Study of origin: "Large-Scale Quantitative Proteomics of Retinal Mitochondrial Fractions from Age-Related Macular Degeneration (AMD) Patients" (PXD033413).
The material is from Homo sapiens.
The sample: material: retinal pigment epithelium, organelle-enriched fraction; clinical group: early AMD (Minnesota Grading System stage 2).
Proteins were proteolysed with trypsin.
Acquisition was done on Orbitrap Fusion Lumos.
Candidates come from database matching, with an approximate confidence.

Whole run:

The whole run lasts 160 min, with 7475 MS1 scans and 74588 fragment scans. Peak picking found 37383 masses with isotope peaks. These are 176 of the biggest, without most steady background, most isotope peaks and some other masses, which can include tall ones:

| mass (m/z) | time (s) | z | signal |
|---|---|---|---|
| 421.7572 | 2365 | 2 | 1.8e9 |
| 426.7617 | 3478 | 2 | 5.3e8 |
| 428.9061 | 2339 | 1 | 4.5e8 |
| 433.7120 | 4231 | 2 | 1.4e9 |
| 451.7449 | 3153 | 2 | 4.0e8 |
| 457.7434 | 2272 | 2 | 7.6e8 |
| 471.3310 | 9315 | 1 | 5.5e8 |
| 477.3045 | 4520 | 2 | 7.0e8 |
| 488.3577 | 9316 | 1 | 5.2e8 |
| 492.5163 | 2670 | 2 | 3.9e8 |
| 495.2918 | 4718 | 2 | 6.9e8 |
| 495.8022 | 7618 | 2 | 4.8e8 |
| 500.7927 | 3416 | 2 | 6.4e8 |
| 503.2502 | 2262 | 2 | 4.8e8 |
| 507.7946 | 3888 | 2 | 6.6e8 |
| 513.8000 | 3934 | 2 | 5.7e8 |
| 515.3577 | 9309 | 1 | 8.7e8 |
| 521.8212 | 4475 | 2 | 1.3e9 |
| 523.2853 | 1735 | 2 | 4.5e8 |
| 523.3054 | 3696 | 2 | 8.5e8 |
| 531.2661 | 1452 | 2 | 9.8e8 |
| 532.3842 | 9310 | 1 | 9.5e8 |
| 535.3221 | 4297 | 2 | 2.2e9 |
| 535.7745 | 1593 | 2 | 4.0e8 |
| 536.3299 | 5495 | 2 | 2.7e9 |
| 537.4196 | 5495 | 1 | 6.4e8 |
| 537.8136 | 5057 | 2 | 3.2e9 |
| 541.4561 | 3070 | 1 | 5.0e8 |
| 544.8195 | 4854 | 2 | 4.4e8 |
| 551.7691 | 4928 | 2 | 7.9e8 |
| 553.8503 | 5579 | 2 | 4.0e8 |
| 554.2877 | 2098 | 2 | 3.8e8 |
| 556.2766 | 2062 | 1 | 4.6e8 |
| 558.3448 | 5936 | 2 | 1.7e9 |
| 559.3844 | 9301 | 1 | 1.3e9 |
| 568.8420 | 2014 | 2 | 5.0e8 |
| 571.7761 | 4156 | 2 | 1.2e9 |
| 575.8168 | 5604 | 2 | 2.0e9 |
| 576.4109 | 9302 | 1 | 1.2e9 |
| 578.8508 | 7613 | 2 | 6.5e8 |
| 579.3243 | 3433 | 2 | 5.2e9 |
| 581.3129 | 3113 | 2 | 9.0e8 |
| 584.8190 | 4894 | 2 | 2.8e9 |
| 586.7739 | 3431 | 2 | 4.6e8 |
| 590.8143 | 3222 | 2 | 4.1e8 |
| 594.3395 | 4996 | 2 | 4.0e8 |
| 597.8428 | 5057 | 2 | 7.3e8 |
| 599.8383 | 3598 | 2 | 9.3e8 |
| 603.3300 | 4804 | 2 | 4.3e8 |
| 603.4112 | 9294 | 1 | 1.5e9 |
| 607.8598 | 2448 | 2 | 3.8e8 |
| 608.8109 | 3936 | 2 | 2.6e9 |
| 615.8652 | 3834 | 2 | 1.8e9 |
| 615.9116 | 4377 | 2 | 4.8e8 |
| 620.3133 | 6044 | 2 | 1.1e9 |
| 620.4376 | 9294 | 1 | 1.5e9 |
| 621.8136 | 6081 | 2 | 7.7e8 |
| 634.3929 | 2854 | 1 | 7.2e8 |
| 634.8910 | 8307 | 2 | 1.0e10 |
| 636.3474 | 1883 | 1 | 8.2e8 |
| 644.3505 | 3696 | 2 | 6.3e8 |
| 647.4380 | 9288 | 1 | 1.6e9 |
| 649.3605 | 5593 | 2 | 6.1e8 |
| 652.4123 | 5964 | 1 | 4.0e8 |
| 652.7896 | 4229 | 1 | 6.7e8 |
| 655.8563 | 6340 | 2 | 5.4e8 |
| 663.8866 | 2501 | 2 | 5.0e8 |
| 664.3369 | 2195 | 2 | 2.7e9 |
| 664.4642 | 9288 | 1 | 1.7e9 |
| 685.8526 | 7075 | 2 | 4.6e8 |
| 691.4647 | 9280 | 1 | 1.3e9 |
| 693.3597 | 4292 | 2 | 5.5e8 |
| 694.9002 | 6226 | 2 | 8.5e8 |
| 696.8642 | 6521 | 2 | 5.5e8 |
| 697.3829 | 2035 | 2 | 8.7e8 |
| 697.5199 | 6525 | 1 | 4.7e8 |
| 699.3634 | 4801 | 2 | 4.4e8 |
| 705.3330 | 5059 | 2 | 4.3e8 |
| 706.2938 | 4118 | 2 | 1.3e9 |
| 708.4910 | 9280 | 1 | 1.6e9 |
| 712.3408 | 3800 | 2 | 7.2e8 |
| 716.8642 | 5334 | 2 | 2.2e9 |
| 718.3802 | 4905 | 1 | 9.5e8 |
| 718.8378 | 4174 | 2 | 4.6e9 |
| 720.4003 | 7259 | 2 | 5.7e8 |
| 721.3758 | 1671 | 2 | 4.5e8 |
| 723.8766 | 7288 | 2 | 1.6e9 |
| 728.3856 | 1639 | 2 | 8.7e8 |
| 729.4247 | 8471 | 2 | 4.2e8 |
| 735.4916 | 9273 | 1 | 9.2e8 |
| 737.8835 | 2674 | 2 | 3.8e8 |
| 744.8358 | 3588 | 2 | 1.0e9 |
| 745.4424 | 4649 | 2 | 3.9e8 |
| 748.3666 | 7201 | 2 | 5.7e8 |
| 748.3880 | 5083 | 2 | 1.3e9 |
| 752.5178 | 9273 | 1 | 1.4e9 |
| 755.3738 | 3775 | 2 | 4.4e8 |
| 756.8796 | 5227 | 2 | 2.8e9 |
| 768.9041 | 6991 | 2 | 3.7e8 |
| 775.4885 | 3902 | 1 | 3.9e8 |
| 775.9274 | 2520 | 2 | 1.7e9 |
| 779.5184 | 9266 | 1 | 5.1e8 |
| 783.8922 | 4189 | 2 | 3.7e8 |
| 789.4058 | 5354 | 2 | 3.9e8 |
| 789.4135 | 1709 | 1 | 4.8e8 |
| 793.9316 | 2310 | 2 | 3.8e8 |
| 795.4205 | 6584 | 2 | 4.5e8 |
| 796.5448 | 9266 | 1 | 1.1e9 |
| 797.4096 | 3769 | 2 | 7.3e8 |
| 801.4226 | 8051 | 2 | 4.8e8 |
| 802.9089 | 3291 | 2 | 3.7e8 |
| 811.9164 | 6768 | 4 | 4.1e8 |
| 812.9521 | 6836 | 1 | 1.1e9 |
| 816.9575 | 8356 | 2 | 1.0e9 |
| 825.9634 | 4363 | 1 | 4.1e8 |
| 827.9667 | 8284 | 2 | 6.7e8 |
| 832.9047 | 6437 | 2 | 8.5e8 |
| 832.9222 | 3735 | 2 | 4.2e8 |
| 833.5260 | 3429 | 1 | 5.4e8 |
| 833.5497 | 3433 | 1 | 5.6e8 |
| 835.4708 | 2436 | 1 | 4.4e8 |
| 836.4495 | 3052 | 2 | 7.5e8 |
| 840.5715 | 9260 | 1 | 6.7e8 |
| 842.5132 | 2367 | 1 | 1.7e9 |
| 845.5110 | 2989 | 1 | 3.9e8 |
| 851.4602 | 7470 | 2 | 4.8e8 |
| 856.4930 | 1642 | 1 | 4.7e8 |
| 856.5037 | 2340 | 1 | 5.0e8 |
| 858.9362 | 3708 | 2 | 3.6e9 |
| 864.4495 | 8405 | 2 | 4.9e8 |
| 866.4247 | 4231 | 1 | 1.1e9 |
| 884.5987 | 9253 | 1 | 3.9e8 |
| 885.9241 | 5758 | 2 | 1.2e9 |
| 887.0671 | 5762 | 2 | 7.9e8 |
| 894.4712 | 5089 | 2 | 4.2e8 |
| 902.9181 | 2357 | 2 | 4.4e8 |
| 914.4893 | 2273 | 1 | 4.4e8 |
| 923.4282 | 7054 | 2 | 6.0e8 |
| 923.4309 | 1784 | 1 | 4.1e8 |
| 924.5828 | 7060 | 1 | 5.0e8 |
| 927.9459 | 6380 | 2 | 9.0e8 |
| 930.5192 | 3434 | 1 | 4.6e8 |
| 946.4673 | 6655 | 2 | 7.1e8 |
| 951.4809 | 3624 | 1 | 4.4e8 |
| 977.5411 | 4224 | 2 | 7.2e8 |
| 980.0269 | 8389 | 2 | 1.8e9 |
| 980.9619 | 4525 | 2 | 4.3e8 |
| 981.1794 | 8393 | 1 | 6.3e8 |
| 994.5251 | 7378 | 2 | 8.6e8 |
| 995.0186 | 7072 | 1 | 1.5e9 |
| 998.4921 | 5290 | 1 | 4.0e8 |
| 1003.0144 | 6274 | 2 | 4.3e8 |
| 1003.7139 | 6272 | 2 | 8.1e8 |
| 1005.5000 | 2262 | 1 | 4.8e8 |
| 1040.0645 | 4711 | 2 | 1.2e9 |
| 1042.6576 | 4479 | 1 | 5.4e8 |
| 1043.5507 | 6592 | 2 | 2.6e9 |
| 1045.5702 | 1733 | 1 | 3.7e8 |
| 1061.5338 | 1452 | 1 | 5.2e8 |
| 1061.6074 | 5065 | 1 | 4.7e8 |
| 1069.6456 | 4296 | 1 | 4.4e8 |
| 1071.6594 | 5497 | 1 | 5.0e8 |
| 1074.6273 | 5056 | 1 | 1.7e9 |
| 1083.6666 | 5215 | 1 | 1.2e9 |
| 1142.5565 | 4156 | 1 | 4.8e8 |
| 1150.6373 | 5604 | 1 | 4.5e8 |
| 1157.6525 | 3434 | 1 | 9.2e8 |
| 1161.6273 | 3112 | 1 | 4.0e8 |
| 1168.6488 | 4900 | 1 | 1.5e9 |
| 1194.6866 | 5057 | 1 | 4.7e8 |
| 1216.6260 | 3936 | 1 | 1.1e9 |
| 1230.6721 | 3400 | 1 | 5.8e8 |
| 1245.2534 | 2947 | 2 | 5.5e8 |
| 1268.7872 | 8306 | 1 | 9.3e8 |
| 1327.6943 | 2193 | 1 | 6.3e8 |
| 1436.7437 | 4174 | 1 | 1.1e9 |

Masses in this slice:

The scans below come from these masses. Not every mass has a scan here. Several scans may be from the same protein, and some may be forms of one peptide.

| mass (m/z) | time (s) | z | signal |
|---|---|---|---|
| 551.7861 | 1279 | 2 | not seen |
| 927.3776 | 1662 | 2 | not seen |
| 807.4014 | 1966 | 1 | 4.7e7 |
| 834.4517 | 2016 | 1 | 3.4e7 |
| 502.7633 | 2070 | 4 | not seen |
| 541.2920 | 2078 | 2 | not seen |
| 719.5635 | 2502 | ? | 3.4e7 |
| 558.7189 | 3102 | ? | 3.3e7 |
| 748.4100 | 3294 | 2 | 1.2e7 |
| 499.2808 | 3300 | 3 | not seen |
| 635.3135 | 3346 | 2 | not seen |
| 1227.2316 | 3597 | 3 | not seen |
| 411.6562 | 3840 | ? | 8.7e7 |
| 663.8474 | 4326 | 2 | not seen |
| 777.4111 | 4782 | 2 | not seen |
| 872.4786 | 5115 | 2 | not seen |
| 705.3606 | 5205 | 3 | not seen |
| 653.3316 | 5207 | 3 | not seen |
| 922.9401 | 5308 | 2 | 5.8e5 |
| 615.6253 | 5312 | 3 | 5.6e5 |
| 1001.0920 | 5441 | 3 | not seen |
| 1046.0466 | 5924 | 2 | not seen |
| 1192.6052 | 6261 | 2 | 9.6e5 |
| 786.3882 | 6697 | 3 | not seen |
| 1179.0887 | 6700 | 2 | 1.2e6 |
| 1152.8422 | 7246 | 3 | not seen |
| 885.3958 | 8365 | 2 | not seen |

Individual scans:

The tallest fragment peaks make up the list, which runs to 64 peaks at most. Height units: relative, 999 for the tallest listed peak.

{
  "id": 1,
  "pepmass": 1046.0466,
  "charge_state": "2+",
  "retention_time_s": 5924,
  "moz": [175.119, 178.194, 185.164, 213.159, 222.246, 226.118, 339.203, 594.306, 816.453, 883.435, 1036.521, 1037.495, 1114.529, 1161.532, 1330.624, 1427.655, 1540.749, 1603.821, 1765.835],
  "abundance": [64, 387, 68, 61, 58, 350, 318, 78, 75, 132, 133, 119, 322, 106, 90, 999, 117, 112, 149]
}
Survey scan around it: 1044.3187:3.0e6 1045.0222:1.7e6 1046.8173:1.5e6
Rank 1: VLLPQLPSEPTC[Carbamidomethyl]QENLPR (very likely)
What each peak is:
- y12, 1427.655
- internal-PQ, 226.118
- y9, 1114.529
- internal-LPQ, 339.203
- y15, 1765.835
- y15^2+, 883.435
- y13, 1540.749
- y11, 1330.624
- a2, 185.164
- y1, 175.119
- b2, 213.159

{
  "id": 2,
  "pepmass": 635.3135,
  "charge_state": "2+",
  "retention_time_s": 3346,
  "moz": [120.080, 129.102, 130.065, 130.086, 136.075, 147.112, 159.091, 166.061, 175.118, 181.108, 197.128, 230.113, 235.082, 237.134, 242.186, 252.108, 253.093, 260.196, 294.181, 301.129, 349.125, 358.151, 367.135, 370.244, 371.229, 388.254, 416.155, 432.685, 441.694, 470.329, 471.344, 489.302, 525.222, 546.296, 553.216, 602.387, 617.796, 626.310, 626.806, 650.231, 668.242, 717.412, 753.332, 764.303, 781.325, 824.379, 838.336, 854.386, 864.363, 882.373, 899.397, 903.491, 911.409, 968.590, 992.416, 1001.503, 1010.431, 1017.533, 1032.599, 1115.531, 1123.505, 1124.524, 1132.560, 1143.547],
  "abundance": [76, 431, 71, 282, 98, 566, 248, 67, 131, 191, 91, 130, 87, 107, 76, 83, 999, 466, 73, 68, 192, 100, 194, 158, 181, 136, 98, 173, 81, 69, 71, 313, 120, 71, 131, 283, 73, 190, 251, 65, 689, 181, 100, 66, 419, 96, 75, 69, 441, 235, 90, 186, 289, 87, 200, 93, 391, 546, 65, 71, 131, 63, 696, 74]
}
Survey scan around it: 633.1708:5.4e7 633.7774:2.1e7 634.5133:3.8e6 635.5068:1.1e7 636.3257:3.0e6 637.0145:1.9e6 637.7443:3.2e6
Rank 1: HDNWDLTQLK (near certain)
What each peak is:
- b2, 253.093
- y9, 1132.560
- b5, 668.242
- y1, 147.112
- y8, 1017.533
- y2, 260.196
- b7-H2O, 864.363
- y1-H2O, 129.102
- b6, 781.325
- b8, 1010.431
- y4, 489.302
- y5, 602.387
- y1-NH3, 130.086
- prec-NH3^2+, 626.806
- W immonium, 159.091
- b7, 882.373
- b8-H2O, 992.416
- b3, 367.135
- b3-H2O, 349.125
- prec-H2O^2+, 626.310
- y7, 903.491
- y3-NH3, 371.229
- y6, 717.412
- b7-H2O^2+, 432.685
- y3-H2O, 370.244
- y3, 388.254
- b9, 1123.505
- b4, 553.216
- internal-TQ, 230.113
- a4, 525.222
- a6, 753.332
- internal-DNW, 416.155
- b2-H2O, 235.082
- b7^2+, 441.694
- y2-H2O, 242.186
- y9-NH3, 1115.531
- internal-NW, 301.129
- b6-NH3, 764.303
- b5-H2O, 650.231

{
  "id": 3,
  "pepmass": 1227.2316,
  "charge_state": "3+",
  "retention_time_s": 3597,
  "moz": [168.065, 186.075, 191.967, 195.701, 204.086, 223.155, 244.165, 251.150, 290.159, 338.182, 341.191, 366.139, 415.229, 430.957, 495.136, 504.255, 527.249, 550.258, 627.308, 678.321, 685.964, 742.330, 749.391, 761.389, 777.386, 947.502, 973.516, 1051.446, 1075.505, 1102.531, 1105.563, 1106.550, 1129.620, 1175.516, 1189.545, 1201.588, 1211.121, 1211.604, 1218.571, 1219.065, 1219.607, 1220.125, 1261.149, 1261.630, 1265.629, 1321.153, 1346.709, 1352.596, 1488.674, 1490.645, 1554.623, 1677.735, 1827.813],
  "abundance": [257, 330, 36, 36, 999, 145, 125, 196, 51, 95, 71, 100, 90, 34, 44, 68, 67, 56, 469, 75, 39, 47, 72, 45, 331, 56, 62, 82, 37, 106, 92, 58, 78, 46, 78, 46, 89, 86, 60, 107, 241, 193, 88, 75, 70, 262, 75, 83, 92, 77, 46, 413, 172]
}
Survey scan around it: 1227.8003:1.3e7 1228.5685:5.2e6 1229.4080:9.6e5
Rank 1: VSTVYANNGSVLQGTSVASVYHGK carrying about 1241 Da of N-glycan of unsettled composition (very likely)
What each peak is:
- HexNAc oxonium, 204.086
- HexNAc-H2O oxonium, 186.075
- Y1^2+, 1321.153
- HexNAc-2H2O oxonium, 168.065
- Y0^2+, 1219.607
- HexHexNAc oxonium, 366.139
- y11, 1105.563
- y13, 1346.709
- y3, 341.191
- y4, 504.255
- y9, 947.502
- y7, 761.389
- b11-NH3, 1075.505

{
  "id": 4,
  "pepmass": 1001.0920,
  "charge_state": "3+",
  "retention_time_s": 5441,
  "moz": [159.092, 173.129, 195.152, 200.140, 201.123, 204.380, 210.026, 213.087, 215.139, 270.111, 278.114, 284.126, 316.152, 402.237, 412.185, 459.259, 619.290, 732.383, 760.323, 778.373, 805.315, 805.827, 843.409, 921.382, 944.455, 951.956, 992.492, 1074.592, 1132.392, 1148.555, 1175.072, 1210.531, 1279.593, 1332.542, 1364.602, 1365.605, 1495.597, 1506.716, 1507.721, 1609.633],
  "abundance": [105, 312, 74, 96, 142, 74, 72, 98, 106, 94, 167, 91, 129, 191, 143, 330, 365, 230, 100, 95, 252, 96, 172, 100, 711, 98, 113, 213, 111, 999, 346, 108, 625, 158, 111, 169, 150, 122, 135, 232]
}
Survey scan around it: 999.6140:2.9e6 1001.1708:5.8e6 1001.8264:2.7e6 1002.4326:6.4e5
Rank 1: SLDQTDM[Oxidation]HGDSEYNIMFGPDIC[Carbamidomethyl]GPGTK (very likely)
What each peak is:
- y11, 1148.555
- y9, 944.455
- y12, 1279.593
- y6, 619.290
- y5, 459.259
- a2, 173.129
- b14^2+, 805.315
- b14, 1609.633
- y7, 732.383
- y4, 402.237
- internal-YN, 278.114
- b2, 201.123
- y14 M+1, 1507.721
- b3, 316.152
- y14, 1506.716
- internal-PD, 213.087
- internal-GPD, 270.111

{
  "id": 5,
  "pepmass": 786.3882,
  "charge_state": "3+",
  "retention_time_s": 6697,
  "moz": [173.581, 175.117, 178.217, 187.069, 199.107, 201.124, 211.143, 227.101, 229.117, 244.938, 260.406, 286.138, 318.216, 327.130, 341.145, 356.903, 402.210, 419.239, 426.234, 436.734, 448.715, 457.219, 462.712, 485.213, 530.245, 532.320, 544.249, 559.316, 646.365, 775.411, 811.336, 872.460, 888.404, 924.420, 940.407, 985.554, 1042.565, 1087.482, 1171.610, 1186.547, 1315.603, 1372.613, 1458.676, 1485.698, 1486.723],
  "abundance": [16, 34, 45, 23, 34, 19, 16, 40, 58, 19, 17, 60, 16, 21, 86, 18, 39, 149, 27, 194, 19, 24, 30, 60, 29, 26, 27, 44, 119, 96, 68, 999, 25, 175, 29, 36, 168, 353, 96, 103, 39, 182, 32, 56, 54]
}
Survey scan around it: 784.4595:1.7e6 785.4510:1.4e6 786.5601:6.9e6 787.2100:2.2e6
Rank 1: FEAHPNDLYVEGLPENIPFR (near certain)
What each peak is:
- y7, 872.460
- b9, 1087.482
- y7^2+, 436.734
- b12, 1372.613
- b8, 924.420
- y9, 1042.565
- y3, 419.239
- y5, 646.365
- b10, 1186.547
- y6, 775.411
- y10, 1171.610
- internal-PEN, 341.145
- b7, 811.336
- internal-VEG, 286.138
- b4, 485.213
- internal-DL, 229.117
- b13, 1485.698
- internal-PE, 227.101
- y3-NH3, 402.210
- b11, 1315.603
- y8, 985.554
- internal-PE-CO, 199.107
- y1, 175.117
- b8^2+, 462.712
- b9^2+, 544.249
- y4, 532.320
- a4, 457.219
- internal-EG, 187.069
- internal-PND, 327.130
- internal-DL-CO, 201.124
- internal-LP, 211.143

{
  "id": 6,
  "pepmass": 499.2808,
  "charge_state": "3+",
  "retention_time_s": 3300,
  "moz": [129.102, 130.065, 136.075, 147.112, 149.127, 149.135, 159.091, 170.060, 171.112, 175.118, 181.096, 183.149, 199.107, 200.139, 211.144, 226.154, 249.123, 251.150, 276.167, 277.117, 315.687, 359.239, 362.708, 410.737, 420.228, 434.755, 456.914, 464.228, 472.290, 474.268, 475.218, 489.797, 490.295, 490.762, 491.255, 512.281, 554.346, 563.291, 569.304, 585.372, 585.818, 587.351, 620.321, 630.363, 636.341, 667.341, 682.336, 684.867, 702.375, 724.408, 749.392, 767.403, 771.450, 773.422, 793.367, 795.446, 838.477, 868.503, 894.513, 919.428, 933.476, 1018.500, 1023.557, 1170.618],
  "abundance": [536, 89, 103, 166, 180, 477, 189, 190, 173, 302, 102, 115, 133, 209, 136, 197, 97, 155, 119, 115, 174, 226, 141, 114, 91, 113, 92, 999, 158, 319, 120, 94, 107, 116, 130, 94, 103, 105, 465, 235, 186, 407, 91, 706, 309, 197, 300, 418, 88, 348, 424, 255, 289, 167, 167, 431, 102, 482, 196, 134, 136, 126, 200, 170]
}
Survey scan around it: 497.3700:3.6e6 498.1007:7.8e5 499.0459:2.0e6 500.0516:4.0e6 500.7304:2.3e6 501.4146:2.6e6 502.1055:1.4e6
Rank 1: LRPSDPTVPLMAAK (very likely)
What each peak is:
- y6, 630.363
- y1-H2O, 129.102
- b5, 569.304
- b7-H2O, 749.392
- b3-H2O^2+, 175.118
- b7, 767.403
- y2-H2O, 200.139
- y6^2+, 315.687
- y1, 147.112
- y4, 420.228

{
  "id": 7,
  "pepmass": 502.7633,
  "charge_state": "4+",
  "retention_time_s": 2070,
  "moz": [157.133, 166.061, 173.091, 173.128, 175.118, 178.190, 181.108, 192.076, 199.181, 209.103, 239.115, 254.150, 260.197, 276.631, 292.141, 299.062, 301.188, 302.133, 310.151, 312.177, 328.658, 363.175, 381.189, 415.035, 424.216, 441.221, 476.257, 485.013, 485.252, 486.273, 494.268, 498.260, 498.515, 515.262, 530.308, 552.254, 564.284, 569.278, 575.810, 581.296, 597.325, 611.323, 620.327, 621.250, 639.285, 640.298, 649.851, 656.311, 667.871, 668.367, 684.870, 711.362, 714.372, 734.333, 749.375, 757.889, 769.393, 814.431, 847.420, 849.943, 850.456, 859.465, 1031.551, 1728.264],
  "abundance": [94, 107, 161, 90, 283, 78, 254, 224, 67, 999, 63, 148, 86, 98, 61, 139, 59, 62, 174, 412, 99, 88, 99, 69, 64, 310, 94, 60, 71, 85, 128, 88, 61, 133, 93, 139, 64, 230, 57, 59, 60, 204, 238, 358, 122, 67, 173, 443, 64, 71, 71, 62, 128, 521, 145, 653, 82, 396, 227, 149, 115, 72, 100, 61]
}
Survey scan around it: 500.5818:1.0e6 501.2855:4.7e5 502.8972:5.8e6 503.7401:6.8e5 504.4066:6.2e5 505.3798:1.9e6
Rank 1: AHTALSEYRPILSQEHR (near certain)
What each peak is:
- b2, 209.103
- y12^2+, 757.889
- y5, 656.311
- y2, 312.177
- y13^2+, 814.431
- y3, 441.221
- y1, 175.118
- a2, 181.108
- b11^2+, 620.327
- y4, 569.278
- b11-H2O^2+, 611.323
- b3, 310.151
- y10^2+, 649.851
- internal-TA, 173.091
- y14^2+, 849.943
- y12-NH3^2+, 749.375
- y4-NH3, 552.254
- b9^2+, 515.262
- b5, 494.268
- y11^2+, 714.372
- y5-NH3, 639.285
- b4, 381.189
- y5^2+, 328.658
- y4-NH3^2+, 276.631
- b5-H2O, 476.257
- internal-YRPI, 530.308
- prec-H2O^4+, 498.260
- b4-H2O, 363.175
- y6, 769.393
- internal-HT, 239.115
- prec-H2O^4+ M+1, 498.515
- b3-H2O, 292.141

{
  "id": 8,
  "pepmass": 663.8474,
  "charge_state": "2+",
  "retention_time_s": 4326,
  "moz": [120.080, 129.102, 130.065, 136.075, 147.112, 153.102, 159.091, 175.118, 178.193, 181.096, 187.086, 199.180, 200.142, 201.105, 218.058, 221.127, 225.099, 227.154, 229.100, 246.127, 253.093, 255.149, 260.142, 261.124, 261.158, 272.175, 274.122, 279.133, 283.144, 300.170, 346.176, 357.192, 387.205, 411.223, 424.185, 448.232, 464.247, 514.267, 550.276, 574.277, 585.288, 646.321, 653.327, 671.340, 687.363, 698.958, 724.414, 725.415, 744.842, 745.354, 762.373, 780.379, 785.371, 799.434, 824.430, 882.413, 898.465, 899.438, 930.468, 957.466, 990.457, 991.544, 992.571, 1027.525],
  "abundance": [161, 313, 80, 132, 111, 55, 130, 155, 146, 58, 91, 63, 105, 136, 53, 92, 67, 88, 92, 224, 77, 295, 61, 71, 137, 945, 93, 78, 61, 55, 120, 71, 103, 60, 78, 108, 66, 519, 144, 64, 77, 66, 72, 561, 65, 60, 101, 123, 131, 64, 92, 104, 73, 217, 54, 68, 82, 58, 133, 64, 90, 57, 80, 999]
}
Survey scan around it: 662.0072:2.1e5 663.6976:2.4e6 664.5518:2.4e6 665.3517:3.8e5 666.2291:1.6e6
Rank 1: WIPMKPYYTK (near certain)
What each peak is:
- y8, 1027.525
- a2, 272.175
- y5, 671.340
- y8^2+, 514.267
- y1-H2O, 129.102
- y6, 799.434
- internal-PM-CO, 201.105
- y7, 930.468
- Y immonium, 136.075
- W immonium, 159.091
- y1, 147.112
- internal-PM, 229.100
- b7-H2O, 898.465
- internal-PYY, 424.185
- y5-H2O, 653.327
- internal-PY, 261.124
- internal-PMK, 357.192
- internal-MK, 260.142
- y3, 411.223
- b7-NH3, 899.438
- b2, 300.170

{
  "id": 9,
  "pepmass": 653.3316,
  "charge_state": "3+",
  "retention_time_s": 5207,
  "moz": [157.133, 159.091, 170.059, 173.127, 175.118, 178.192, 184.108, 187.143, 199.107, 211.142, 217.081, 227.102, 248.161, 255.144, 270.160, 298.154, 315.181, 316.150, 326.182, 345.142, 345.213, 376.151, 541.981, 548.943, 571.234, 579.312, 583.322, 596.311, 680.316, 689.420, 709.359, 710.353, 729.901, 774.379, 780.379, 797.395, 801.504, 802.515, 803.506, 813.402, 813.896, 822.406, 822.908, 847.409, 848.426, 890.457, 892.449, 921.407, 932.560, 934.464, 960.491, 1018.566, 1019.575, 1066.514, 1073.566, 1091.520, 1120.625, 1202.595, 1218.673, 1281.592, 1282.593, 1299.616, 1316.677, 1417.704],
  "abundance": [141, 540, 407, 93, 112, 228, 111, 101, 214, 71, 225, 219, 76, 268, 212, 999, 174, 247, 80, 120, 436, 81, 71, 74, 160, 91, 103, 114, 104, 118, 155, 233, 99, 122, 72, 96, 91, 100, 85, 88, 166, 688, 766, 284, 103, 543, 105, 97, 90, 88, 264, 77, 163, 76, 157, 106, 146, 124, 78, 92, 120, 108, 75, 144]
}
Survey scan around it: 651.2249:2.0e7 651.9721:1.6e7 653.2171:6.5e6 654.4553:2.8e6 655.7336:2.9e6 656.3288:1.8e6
Rank 1: WKPETNEILHMSFPTK (near certain)
What each peak is:
- b2-NH3, 298.154
- y14^2+ M+1, 822.908
- y14^2+, 822.406
- W immonium, 159.091
- y3, 345.213
- y7, 847.409
- y8, 960.491
- y6, 710.353
- b2, 315.181
- y14-NH3^2+, 813.896
- internal-PETNE, 571.234
- y9, 1073.566
- y12^2+, 709.359
- y12, 1417.704
- internal-ETN, 345.142
- y5, 579.312
- y14-H2O^2+, 813.402
- y2, 248.161
- y11, 1316.677

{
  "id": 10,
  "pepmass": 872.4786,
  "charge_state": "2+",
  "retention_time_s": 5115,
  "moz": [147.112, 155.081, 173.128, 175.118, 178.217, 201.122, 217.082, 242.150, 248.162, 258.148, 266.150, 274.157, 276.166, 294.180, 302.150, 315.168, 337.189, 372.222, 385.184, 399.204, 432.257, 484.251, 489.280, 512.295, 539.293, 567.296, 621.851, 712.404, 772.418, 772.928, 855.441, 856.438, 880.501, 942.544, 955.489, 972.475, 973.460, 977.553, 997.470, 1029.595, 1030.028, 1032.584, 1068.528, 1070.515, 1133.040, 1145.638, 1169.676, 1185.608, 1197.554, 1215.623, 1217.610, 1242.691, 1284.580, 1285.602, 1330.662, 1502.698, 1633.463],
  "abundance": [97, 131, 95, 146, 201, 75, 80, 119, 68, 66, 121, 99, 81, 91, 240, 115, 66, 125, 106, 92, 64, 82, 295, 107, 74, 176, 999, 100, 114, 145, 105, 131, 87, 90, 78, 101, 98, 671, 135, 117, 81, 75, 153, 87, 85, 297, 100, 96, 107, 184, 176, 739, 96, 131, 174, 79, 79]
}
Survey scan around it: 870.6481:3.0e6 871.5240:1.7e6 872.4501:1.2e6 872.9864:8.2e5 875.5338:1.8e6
Rank 1: TVPGFPPAPPAPGAAQIR (very likely)
What each peak is:
- y13^2+, 621.851
- y13, 1242.691
- y10, 977.553
- y12, 1145.638
- y10^2+, 489.280
- internal-PGF, 302.150
- y1, 175.118
- internal-PG, 155.081
- internal-PPA, 266.150
- internal-QI, 242.150
- y16^2+, 772.418
- y7, 712.404
- a2, 173.128
- internal-PGFP, 399.204
- y9, 880.501
- b5-H2O, 484.251
- b2, 201.122
- b4-H2O, 337.189

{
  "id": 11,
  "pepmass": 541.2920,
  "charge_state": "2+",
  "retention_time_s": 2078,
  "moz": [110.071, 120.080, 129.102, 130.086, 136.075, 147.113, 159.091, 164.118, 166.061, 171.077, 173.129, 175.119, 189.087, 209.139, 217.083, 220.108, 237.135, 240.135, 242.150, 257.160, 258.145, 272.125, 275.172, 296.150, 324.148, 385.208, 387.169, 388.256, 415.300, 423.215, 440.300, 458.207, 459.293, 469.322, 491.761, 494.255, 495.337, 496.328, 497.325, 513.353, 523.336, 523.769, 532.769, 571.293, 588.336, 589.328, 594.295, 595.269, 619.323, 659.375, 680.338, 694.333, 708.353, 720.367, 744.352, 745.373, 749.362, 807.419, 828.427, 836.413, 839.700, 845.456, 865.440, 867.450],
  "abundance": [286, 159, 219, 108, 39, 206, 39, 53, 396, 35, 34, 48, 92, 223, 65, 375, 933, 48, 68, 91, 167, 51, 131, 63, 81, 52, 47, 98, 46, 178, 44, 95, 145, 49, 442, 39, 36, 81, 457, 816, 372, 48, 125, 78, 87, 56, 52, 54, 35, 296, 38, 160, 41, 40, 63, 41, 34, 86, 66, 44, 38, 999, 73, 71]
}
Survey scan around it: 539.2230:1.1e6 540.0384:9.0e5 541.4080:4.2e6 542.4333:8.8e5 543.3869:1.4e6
Rank 1: VHWAEALQK (near certain)
What each peak is:
- y7, 845.456
- b2, 237.135
- y8^2+, 491.761
- y6, 659.375
- H immonium, 110.071
- a2, 209.139
- y1-H2O, 129.102
- y1, 147.113
- b3, 423.215
- y2-NH3, 258.145
- b6, 694.333
- y4, 459.293
- y2, 275.172
- y1-NH3, 130.086
- y3, 388.256
- internal-WAEA, 458.207
- y2-H2O, 257.160
- y5, 588.336
- b7, 807.419
- internal-HW, 324.148
- internal-LQ, 242.150
- y7-NH3, 828.427
- internal-HW-CO, 296.150
- internal-AEAL, 385.208
- internal-AEA, 272.125
- internal-WAE, 387.169
- b4, 494.255
- W immonium, 159.091

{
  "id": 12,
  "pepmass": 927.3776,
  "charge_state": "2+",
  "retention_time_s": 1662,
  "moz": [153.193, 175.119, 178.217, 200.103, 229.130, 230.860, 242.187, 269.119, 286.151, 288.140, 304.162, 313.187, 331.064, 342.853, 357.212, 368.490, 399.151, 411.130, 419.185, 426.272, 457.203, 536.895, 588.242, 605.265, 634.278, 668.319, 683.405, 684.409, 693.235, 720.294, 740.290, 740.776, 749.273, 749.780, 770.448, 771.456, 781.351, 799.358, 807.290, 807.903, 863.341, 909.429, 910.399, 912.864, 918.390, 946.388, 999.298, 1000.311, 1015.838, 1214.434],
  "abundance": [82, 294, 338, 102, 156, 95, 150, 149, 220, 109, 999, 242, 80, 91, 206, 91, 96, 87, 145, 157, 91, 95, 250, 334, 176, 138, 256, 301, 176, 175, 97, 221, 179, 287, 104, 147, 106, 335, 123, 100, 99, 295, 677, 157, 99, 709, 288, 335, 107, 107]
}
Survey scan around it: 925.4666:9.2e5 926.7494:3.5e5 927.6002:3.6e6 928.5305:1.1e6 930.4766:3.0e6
Rank 1: IKDPDASKPEDWDER + an iron(III) ion in place of three protons (+52.911 Da) (site open) (very likely)
What each peak is:
- y2, 304.162
- y7 M+1, 1000.311
- y4, 605.265
- y1, 175.119
- y7, 999.298
- y12^2+ M+1, 749.780
- y4-NH3, 588.242
- internal-SKP, 313.187
- y2-H2O, 286.151
- b3, 357.212
- y12^2+, 749.273
- y5, 720.294
- b2, 242.187
- y3, 419.185
- y9, 1214.434
- internal-DPDA, 399.151

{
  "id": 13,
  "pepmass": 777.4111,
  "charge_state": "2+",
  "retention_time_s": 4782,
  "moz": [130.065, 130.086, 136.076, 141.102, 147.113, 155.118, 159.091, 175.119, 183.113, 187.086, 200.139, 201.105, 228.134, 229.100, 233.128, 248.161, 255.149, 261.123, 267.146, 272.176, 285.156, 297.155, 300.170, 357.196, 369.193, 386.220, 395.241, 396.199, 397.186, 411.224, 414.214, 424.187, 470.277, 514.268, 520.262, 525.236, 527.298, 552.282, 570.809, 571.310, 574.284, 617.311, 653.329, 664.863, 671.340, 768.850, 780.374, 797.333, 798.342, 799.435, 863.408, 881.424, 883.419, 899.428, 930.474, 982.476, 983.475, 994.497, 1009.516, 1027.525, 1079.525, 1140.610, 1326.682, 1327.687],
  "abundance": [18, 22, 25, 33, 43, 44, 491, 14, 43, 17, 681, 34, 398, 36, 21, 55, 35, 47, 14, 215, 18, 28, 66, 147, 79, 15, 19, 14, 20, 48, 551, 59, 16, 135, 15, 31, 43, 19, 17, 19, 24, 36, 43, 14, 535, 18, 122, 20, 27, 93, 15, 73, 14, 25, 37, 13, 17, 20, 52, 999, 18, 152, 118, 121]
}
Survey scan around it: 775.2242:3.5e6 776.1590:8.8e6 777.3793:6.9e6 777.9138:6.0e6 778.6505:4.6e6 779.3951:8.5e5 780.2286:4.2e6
Relative to scan 8, the neutral mass is about 227.13 Da heavier. The peaks in common include that scan's y1, y3, y5, y6, y7, y8 and y8^2+. Shifted by that mass: that scan's b2 to 527.298 (b4 here).
Rank 1: NIWIPMKPYYTK (near certain)
What each peak is:
- y8, 1027.525
- a2, 200.139
- b3, 414.214
- y5, 671.340
- W immonium, 159.091
- b2, 228.134
- internal-IW-CO, 272.176
- y9, 1140.610
- internal-PMK, 357.196
- y8^2+, 514.268
- internal-PMKPYY, 780.374
- y10 M+1, 1327.687
- y10, 1326.682
- y6, 799.435
- internal-IW, 300.170
- internal-PYY, 424.187
- y2, 248.161
- y8-H2O, 1009.516
- y3, 411.224
- internal-PY, 261.123
- y1, 147.113
- y5-H2O, 653.329
- b4, 527.298
- y7, 930.474
- internal-PMKPY, 617.311
- internal-PM, 229.100
- internal-PM-CO, 201.105
- internal-PYYT, 525.236
- Y immonium, 136.076
- y4, 574.284
- y1-NH3, 130.086
- internal-PY-CO, 233.128
- b3-NH3, 397.186
- y9^2+ M+1, 571.310
- internal-KPYY, 552.282
- y9^2+, 570.809
- internal-IPMK, 470.277
- internal-MKPY, 520.262
- a3, 386.220
- b3-H2O, 396.199

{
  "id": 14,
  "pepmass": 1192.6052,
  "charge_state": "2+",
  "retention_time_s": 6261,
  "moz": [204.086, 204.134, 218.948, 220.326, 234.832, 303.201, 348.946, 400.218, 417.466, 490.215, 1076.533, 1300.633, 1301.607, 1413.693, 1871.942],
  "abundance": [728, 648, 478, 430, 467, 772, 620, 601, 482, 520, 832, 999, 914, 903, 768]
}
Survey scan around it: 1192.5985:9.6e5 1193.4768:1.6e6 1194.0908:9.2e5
Rank 1: ISAGAIEESILSHGTVADC[Carbamidomethyl]AVVGK (very likely)
What each peak is:
- y13, 1300.633
- y14, 1413.693
- y11, 1076.533
- y3, 303.201
- y18, 1871.942
- y2, 204.134
- b5, 400.218

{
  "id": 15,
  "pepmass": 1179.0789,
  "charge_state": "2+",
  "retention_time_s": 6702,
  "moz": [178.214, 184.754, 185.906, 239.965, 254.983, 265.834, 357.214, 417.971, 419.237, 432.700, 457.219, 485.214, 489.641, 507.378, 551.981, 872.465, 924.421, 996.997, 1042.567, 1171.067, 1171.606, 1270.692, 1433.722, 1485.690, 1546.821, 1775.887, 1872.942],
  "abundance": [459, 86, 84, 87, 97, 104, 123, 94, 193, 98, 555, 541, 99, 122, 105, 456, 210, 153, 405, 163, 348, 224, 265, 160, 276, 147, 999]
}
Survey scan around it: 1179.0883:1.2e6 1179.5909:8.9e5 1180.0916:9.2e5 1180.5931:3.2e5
The same neutral mass as scan 5, in a different charge state and at about the same time. The peaks in common include scan 5's b4, b8, b13, y3, y7, y9 and y10.
Rank 1: FEAHPNDLYVEGLPENIPFR (very likely)
What each peak is:
- y16, 1872.942
- a4, 457.219
- b4, 485.214
- y7, 872.465
- y9, 1042.567
- y10, 1171.606
- y13, 1546.821
- y12, 1433.722
- y11, 1270.692
- b8, 924.421
- y3, 419.237
- b13, 1485.690
- y17-NH3^2+, 996.997
- y15, 1775.887

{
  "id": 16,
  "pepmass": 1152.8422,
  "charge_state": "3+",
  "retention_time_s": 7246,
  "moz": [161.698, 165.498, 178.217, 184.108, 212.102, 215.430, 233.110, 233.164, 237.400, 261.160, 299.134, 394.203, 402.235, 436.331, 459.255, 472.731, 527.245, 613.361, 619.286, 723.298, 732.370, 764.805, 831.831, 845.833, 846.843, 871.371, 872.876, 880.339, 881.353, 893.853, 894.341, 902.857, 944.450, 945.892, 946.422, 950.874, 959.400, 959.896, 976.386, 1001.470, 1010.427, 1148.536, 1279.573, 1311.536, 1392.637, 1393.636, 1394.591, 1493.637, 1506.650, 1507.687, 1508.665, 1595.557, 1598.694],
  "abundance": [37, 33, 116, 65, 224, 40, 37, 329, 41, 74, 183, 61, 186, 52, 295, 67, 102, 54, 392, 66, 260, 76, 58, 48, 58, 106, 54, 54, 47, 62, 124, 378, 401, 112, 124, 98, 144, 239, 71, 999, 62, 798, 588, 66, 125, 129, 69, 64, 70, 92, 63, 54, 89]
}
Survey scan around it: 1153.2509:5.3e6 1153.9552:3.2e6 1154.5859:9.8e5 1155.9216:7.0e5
Compared with scan 4, the neutral mass is about 455.25 Da heavier. Shared peaks include that scan's y4, y5, y6, y7, y9, y11 and y12.
Rank 1: LFPNSLDQTDMHGDSEYNIMFGPDIC[Carbamidomethyl]GPGTK (very likely)
What each peak is:
- y10, 1001.470
- y11, 1148.536
- y12, 1279.573
- y9, 944.450
- y6, 619.286
- a2, 233.164
- y5, 459.255
- y7, 732.370
- internal-PN, 212.102
- y4, 402.235
- internal-PNS, 299.134
- internal-PNSLD, 527.245
- y29^2+, 1598.694
- b2, 261.160
- y9^2+, 472.731
- internal-PN-CO, 184.108

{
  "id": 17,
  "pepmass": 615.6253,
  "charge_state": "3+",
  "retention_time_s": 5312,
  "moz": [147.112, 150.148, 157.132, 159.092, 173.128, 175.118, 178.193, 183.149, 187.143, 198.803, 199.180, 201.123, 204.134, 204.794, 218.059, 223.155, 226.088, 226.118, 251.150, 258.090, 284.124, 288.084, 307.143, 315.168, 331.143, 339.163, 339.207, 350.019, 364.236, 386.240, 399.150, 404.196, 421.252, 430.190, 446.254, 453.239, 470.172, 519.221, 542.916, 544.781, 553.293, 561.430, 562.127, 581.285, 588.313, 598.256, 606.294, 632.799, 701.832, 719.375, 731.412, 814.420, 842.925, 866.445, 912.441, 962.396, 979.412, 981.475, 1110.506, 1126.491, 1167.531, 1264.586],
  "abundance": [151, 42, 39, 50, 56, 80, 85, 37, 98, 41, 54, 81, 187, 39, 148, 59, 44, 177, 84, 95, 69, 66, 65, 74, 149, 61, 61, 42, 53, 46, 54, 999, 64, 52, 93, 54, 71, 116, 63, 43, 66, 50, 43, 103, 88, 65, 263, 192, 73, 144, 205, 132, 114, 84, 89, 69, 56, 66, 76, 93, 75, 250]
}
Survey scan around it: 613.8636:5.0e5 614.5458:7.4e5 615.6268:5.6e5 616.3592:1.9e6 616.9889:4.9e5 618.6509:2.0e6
Rank 1: C[Carbamidomethyl]GILHPGEDFLC[Carbamidomethyl]LEGK (toss-up) / C[Carbamidomethyl]GIIHPGEDFLC[Carbamidomethyl]LEGK (toss-up)
I/L variants: identical fragment masses.
What each peak is for the first candidate:
- y5, 606.294
- y11, 1264.586
- y11^2+, 632.799
- y2, 204.134
- y1, 147.112
- b3, 331.143
- b2, 218.059
- y6, 719.375
- y14^2+, 814.420
- y15^2+, 842.925
- b5, 581.285
- y4, 446.254
- b10, 1126.491
- y7, 866.445
- y9, 1110.506
- y10, 1167.531
- y3-H2O, 315.168
- internal-PGE, 284.124
- a5, 553.293
- y8, 981.475
- internal-GILH, 421.252
- b9, 979.412
- internal-PGED, 399.150
- internal-ILH, 364.236

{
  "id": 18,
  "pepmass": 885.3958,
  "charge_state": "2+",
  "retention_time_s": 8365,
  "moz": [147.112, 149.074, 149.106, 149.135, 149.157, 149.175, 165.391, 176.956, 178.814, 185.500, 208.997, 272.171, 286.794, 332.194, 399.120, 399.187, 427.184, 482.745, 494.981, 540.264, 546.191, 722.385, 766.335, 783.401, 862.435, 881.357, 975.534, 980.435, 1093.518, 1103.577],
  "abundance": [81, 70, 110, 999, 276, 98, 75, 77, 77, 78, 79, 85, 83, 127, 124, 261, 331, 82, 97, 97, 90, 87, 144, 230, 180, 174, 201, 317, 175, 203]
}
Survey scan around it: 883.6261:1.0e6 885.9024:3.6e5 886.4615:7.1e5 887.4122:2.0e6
Rank 1: no reliable match

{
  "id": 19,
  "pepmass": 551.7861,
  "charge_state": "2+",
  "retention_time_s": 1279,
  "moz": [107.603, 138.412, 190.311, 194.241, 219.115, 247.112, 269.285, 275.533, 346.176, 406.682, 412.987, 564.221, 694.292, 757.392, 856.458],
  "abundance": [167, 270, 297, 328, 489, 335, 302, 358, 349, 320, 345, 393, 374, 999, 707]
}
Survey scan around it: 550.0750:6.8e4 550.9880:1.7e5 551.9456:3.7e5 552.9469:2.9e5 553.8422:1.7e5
Rank 1: M[Oxidation]VSHSELRK (toss-up)
What each peak is:
- y7, 856.458
- a2, 219.115
- b2, 247.112

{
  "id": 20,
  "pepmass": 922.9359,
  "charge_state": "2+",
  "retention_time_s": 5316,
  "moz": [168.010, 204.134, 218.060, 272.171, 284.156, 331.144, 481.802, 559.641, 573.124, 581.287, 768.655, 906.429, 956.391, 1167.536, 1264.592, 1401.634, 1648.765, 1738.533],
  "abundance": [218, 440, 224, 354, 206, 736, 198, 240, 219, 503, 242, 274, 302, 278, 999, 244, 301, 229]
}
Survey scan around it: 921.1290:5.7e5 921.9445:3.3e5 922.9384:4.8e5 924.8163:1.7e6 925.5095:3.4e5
Rank 1: C[Carbamidomethyl]GILHPGEDFLC[Carbamidomethyl]LEGK (toss-up) / C[Carbamidomethyl]GIIHPGEDFLC[Carbamidomethyl]LEGK (toss-up)
I/L variants: identical fragment masses.
What each peak is for the first candidate:
- y11, 1264.592
- b3, 331.144
- b5, 581.287
- y2, 204.134
- y10, 1167.536
- y12, 1401.634
- b2, 218.060

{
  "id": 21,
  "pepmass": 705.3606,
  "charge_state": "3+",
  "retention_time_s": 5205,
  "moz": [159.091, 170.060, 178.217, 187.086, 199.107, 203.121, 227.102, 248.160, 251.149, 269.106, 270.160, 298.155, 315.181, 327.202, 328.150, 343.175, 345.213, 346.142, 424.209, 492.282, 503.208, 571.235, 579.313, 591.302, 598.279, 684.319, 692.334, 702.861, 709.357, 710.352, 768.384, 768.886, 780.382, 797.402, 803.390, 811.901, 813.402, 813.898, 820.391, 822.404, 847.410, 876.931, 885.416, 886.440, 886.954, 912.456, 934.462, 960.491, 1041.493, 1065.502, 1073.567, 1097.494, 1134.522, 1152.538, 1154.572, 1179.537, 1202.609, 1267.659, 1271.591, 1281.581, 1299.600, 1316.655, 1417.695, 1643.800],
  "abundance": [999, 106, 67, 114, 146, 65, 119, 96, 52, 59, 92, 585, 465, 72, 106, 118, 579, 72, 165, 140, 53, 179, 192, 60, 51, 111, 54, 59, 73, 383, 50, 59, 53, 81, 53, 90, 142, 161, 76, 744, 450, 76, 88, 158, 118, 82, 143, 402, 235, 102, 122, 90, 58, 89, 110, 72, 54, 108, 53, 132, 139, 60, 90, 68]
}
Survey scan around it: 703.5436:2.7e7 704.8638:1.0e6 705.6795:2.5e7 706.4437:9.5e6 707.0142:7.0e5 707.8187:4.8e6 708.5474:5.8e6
Against scan 9, the neutral mass is about 156.09 Da heavier. The peaks in common include that scan's y6, y7, y8, y9, y11, y12, y12^2+ and y14^2+.
Rank 1: GVWKPETNEILHMSFPTK (near certain)
What each peak is:
- W immonium, 159.091
- y14^2+, 822.404
- y3, 345.213
- a3, 315.181
- y7, 847.410
- y8, 960.491
- y6, 710.352
- b9, 1041.493
- y5, 579.313
- internal-PETNE, 571.235
- y7^2+, 424.209
- y14-NH3^2+, 813.898
- y15^2+, 886.440
- internal-PT, 199.107
- y14-H2O^2+, 813.402
- y4, 492.282
- y9, 1073.567
- internal-PE, 227.102
- b3, 343.175
- internal-PETNEI, 684.319
- b10, 1154.572
- b11, 1267.659
- internal-PET, 328.150
- y2, 248.160
- y12, 1417.695
- b14^2+, 811.901
- b15^2+, 885.416
- b8, 912.456
- b15-NH3^2+, 876.931
- y12^2+, 709.357
- y3-H2O, 327.202
- y14, 1643.800
- y11, 1316.655
- y15^3+, 591.302
- b13^2+ M+1, 768.886
- internal-HM, 269.106
- b12^2+, 702.861
- y6-H2O, 692.334
- y10, 1202.609
- b14-NH3^2+, 803.390
- internal-HMSF, 503.208
- internal-LH, 251.149
- b13^2+, 768.384

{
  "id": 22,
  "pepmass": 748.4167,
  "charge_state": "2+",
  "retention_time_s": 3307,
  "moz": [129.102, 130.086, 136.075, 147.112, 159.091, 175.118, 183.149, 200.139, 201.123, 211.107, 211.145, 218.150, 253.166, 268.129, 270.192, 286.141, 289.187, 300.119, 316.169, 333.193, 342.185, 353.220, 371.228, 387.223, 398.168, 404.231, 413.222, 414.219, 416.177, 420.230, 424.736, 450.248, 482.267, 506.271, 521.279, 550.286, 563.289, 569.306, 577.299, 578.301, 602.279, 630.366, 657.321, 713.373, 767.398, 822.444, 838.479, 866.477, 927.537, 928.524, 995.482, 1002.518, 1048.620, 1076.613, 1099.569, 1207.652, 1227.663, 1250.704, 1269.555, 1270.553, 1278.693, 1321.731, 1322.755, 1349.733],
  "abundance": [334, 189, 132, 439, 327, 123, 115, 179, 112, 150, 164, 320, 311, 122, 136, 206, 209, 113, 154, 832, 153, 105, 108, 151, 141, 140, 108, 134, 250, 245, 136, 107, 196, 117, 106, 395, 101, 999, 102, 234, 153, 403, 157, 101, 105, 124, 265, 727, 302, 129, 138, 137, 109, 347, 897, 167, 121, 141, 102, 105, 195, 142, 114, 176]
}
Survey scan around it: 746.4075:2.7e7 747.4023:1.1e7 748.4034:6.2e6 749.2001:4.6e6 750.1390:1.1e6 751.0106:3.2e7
The same neutral mass as scan 6, at another charge and at about the same time. Recurring here: that scan's b5, b7, y1, y4 and y6.
Rank 1: LRPSDPTVPLMAAK (near certain)
What each peak is:
- b5, 569.306
- b8, 866.477
- y1, 147.112
- y6, 630.366
- b10, 1076.613
- y1-H2O, 129.102
- y2, 218.150
- b2-NH3, 253.166
- y9, 927.537
- a8, 838.479
- y4, 420.230
- y3, 289.187
- b9^2+, 482.267
- b12, 1278.693
- y1-NH3, 130.086
- y2-H2O, 200.139
- b13, 1349.733
- b11, 1207.652
- internal-PL, 211.145
- internal-LMA, 316.169
- internal-PLM, 342.185
- a13, 1321.731
- b2, 270.192
- b8-H2O^2+, 424.736
- internal-PL-CO, 183.149
- internal-PSD, 300.119
- y2-NH3, 201.123
- a10, 1048.620
- internal-PLMA, 413.222
- b7, 767.398

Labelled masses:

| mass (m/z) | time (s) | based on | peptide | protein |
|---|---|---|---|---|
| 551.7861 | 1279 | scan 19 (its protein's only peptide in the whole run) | M[Oxidation]VSHSELRK (uncertain) | PSPH, if the peptide is right (rests on one peptide) |
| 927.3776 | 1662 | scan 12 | IKDPDASKPEDWDER with an iron(III) ion in place of three protons (+52.911 Da) (unlocalised) | CALR |
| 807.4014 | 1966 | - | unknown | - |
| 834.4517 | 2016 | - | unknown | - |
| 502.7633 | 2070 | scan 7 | AHTALSEYRPILSQEHR | GPR157 |
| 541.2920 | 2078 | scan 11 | VHWAEALQK | BSPRY |
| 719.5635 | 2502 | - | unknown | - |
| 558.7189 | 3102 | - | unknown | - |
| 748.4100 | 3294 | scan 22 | LRPSDPTVPLMAAK | TTC7A |
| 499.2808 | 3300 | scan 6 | LRPSDPTVPLMAAK | TTC7A |
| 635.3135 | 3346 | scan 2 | HDNWDLTQLK | PON3 |
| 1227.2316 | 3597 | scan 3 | VSTVYANNGSVLQGTSVASVYHGK plus an N-glycan near 1241 Da; its composition is open | PON3 |
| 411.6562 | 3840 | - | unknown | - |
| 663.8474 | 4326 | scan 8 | WIPMKPYYTK | ATP5MJ |
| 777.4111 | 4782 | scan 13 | NIWIPMKPYYTK | ATP5MJ |
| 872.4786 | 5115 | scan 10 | TVPGFPPAPPAPGAAQIR | TPRN |
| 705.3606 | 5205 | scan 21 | GVWKPETNEILHMSFPTK | TMEM38A |
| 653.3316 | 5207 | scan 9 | WKPETNEILHMSFPTK | TMEM38A |
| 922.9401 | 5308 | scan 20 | C[Carbamidomethyl]GILHPGEDFLC[Carbamidomethyl]LEGK (I or L uncertain) | ATP2B2 (or a close relative) |
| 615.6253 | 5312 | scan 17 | C[Carbamidomethyl]GILHPGEDFLC[Carbamidomethyl]LEGK (I or L uncertain) | ATP2B2 (or a close relative) |
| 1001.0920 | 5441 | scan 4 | SLDQTDM[Oxidation]HGDSEYNIMFGPDIC[Carbamidomethyl]GPGTK | CALR |
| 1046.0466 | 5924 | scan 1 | VLLPQLPSEPTC[Carbamidomethyl]QENLPR | LRRC1 |
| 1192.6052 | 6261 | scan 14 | ISAGAIEESILSHGTVADC[Carbamidomethyl]AVVGK | ACSS3 |
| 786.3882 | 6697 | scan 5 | FEAHPNDLYVEGLPENIPFR | GTF2I |
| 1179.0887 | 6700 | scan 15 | FEAHPNDLYVEGLPENIPFR | GTF2I |
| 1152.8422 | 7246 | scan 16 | LFPNSLDQTDMHGDSEYNIMFGPDIC[Carbamidomethyl]GPGTK | CALR |
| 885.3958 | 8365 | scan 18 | unknown | - |

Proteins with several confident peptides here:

- Scans 2 and 3: 2 peptides of Serum paraoxonase/lactonase 3 (PON3, Q15166). These scans cover residues 250-259 and 316-339 of its 354 residues.
- Scans 4, 12 and 16: 3 peptides of Calreticulin (CALR, P27797). These scans cover residues 112-142 and 208-222 of its 417 residues.
- Scans 8 and 13: 2 peptides of ATP synthase F(0) complex subunit j, mitochondrial (ATP5MJ, P56378). These scans cover residues 8-19 of its 58 residues.
- Scans 9 and 21: 2 peptides of Trimeric intracellular cation channel type A (TMEM38A, Q9H6F2). These scans cover residues 171-188 of its 299 residues.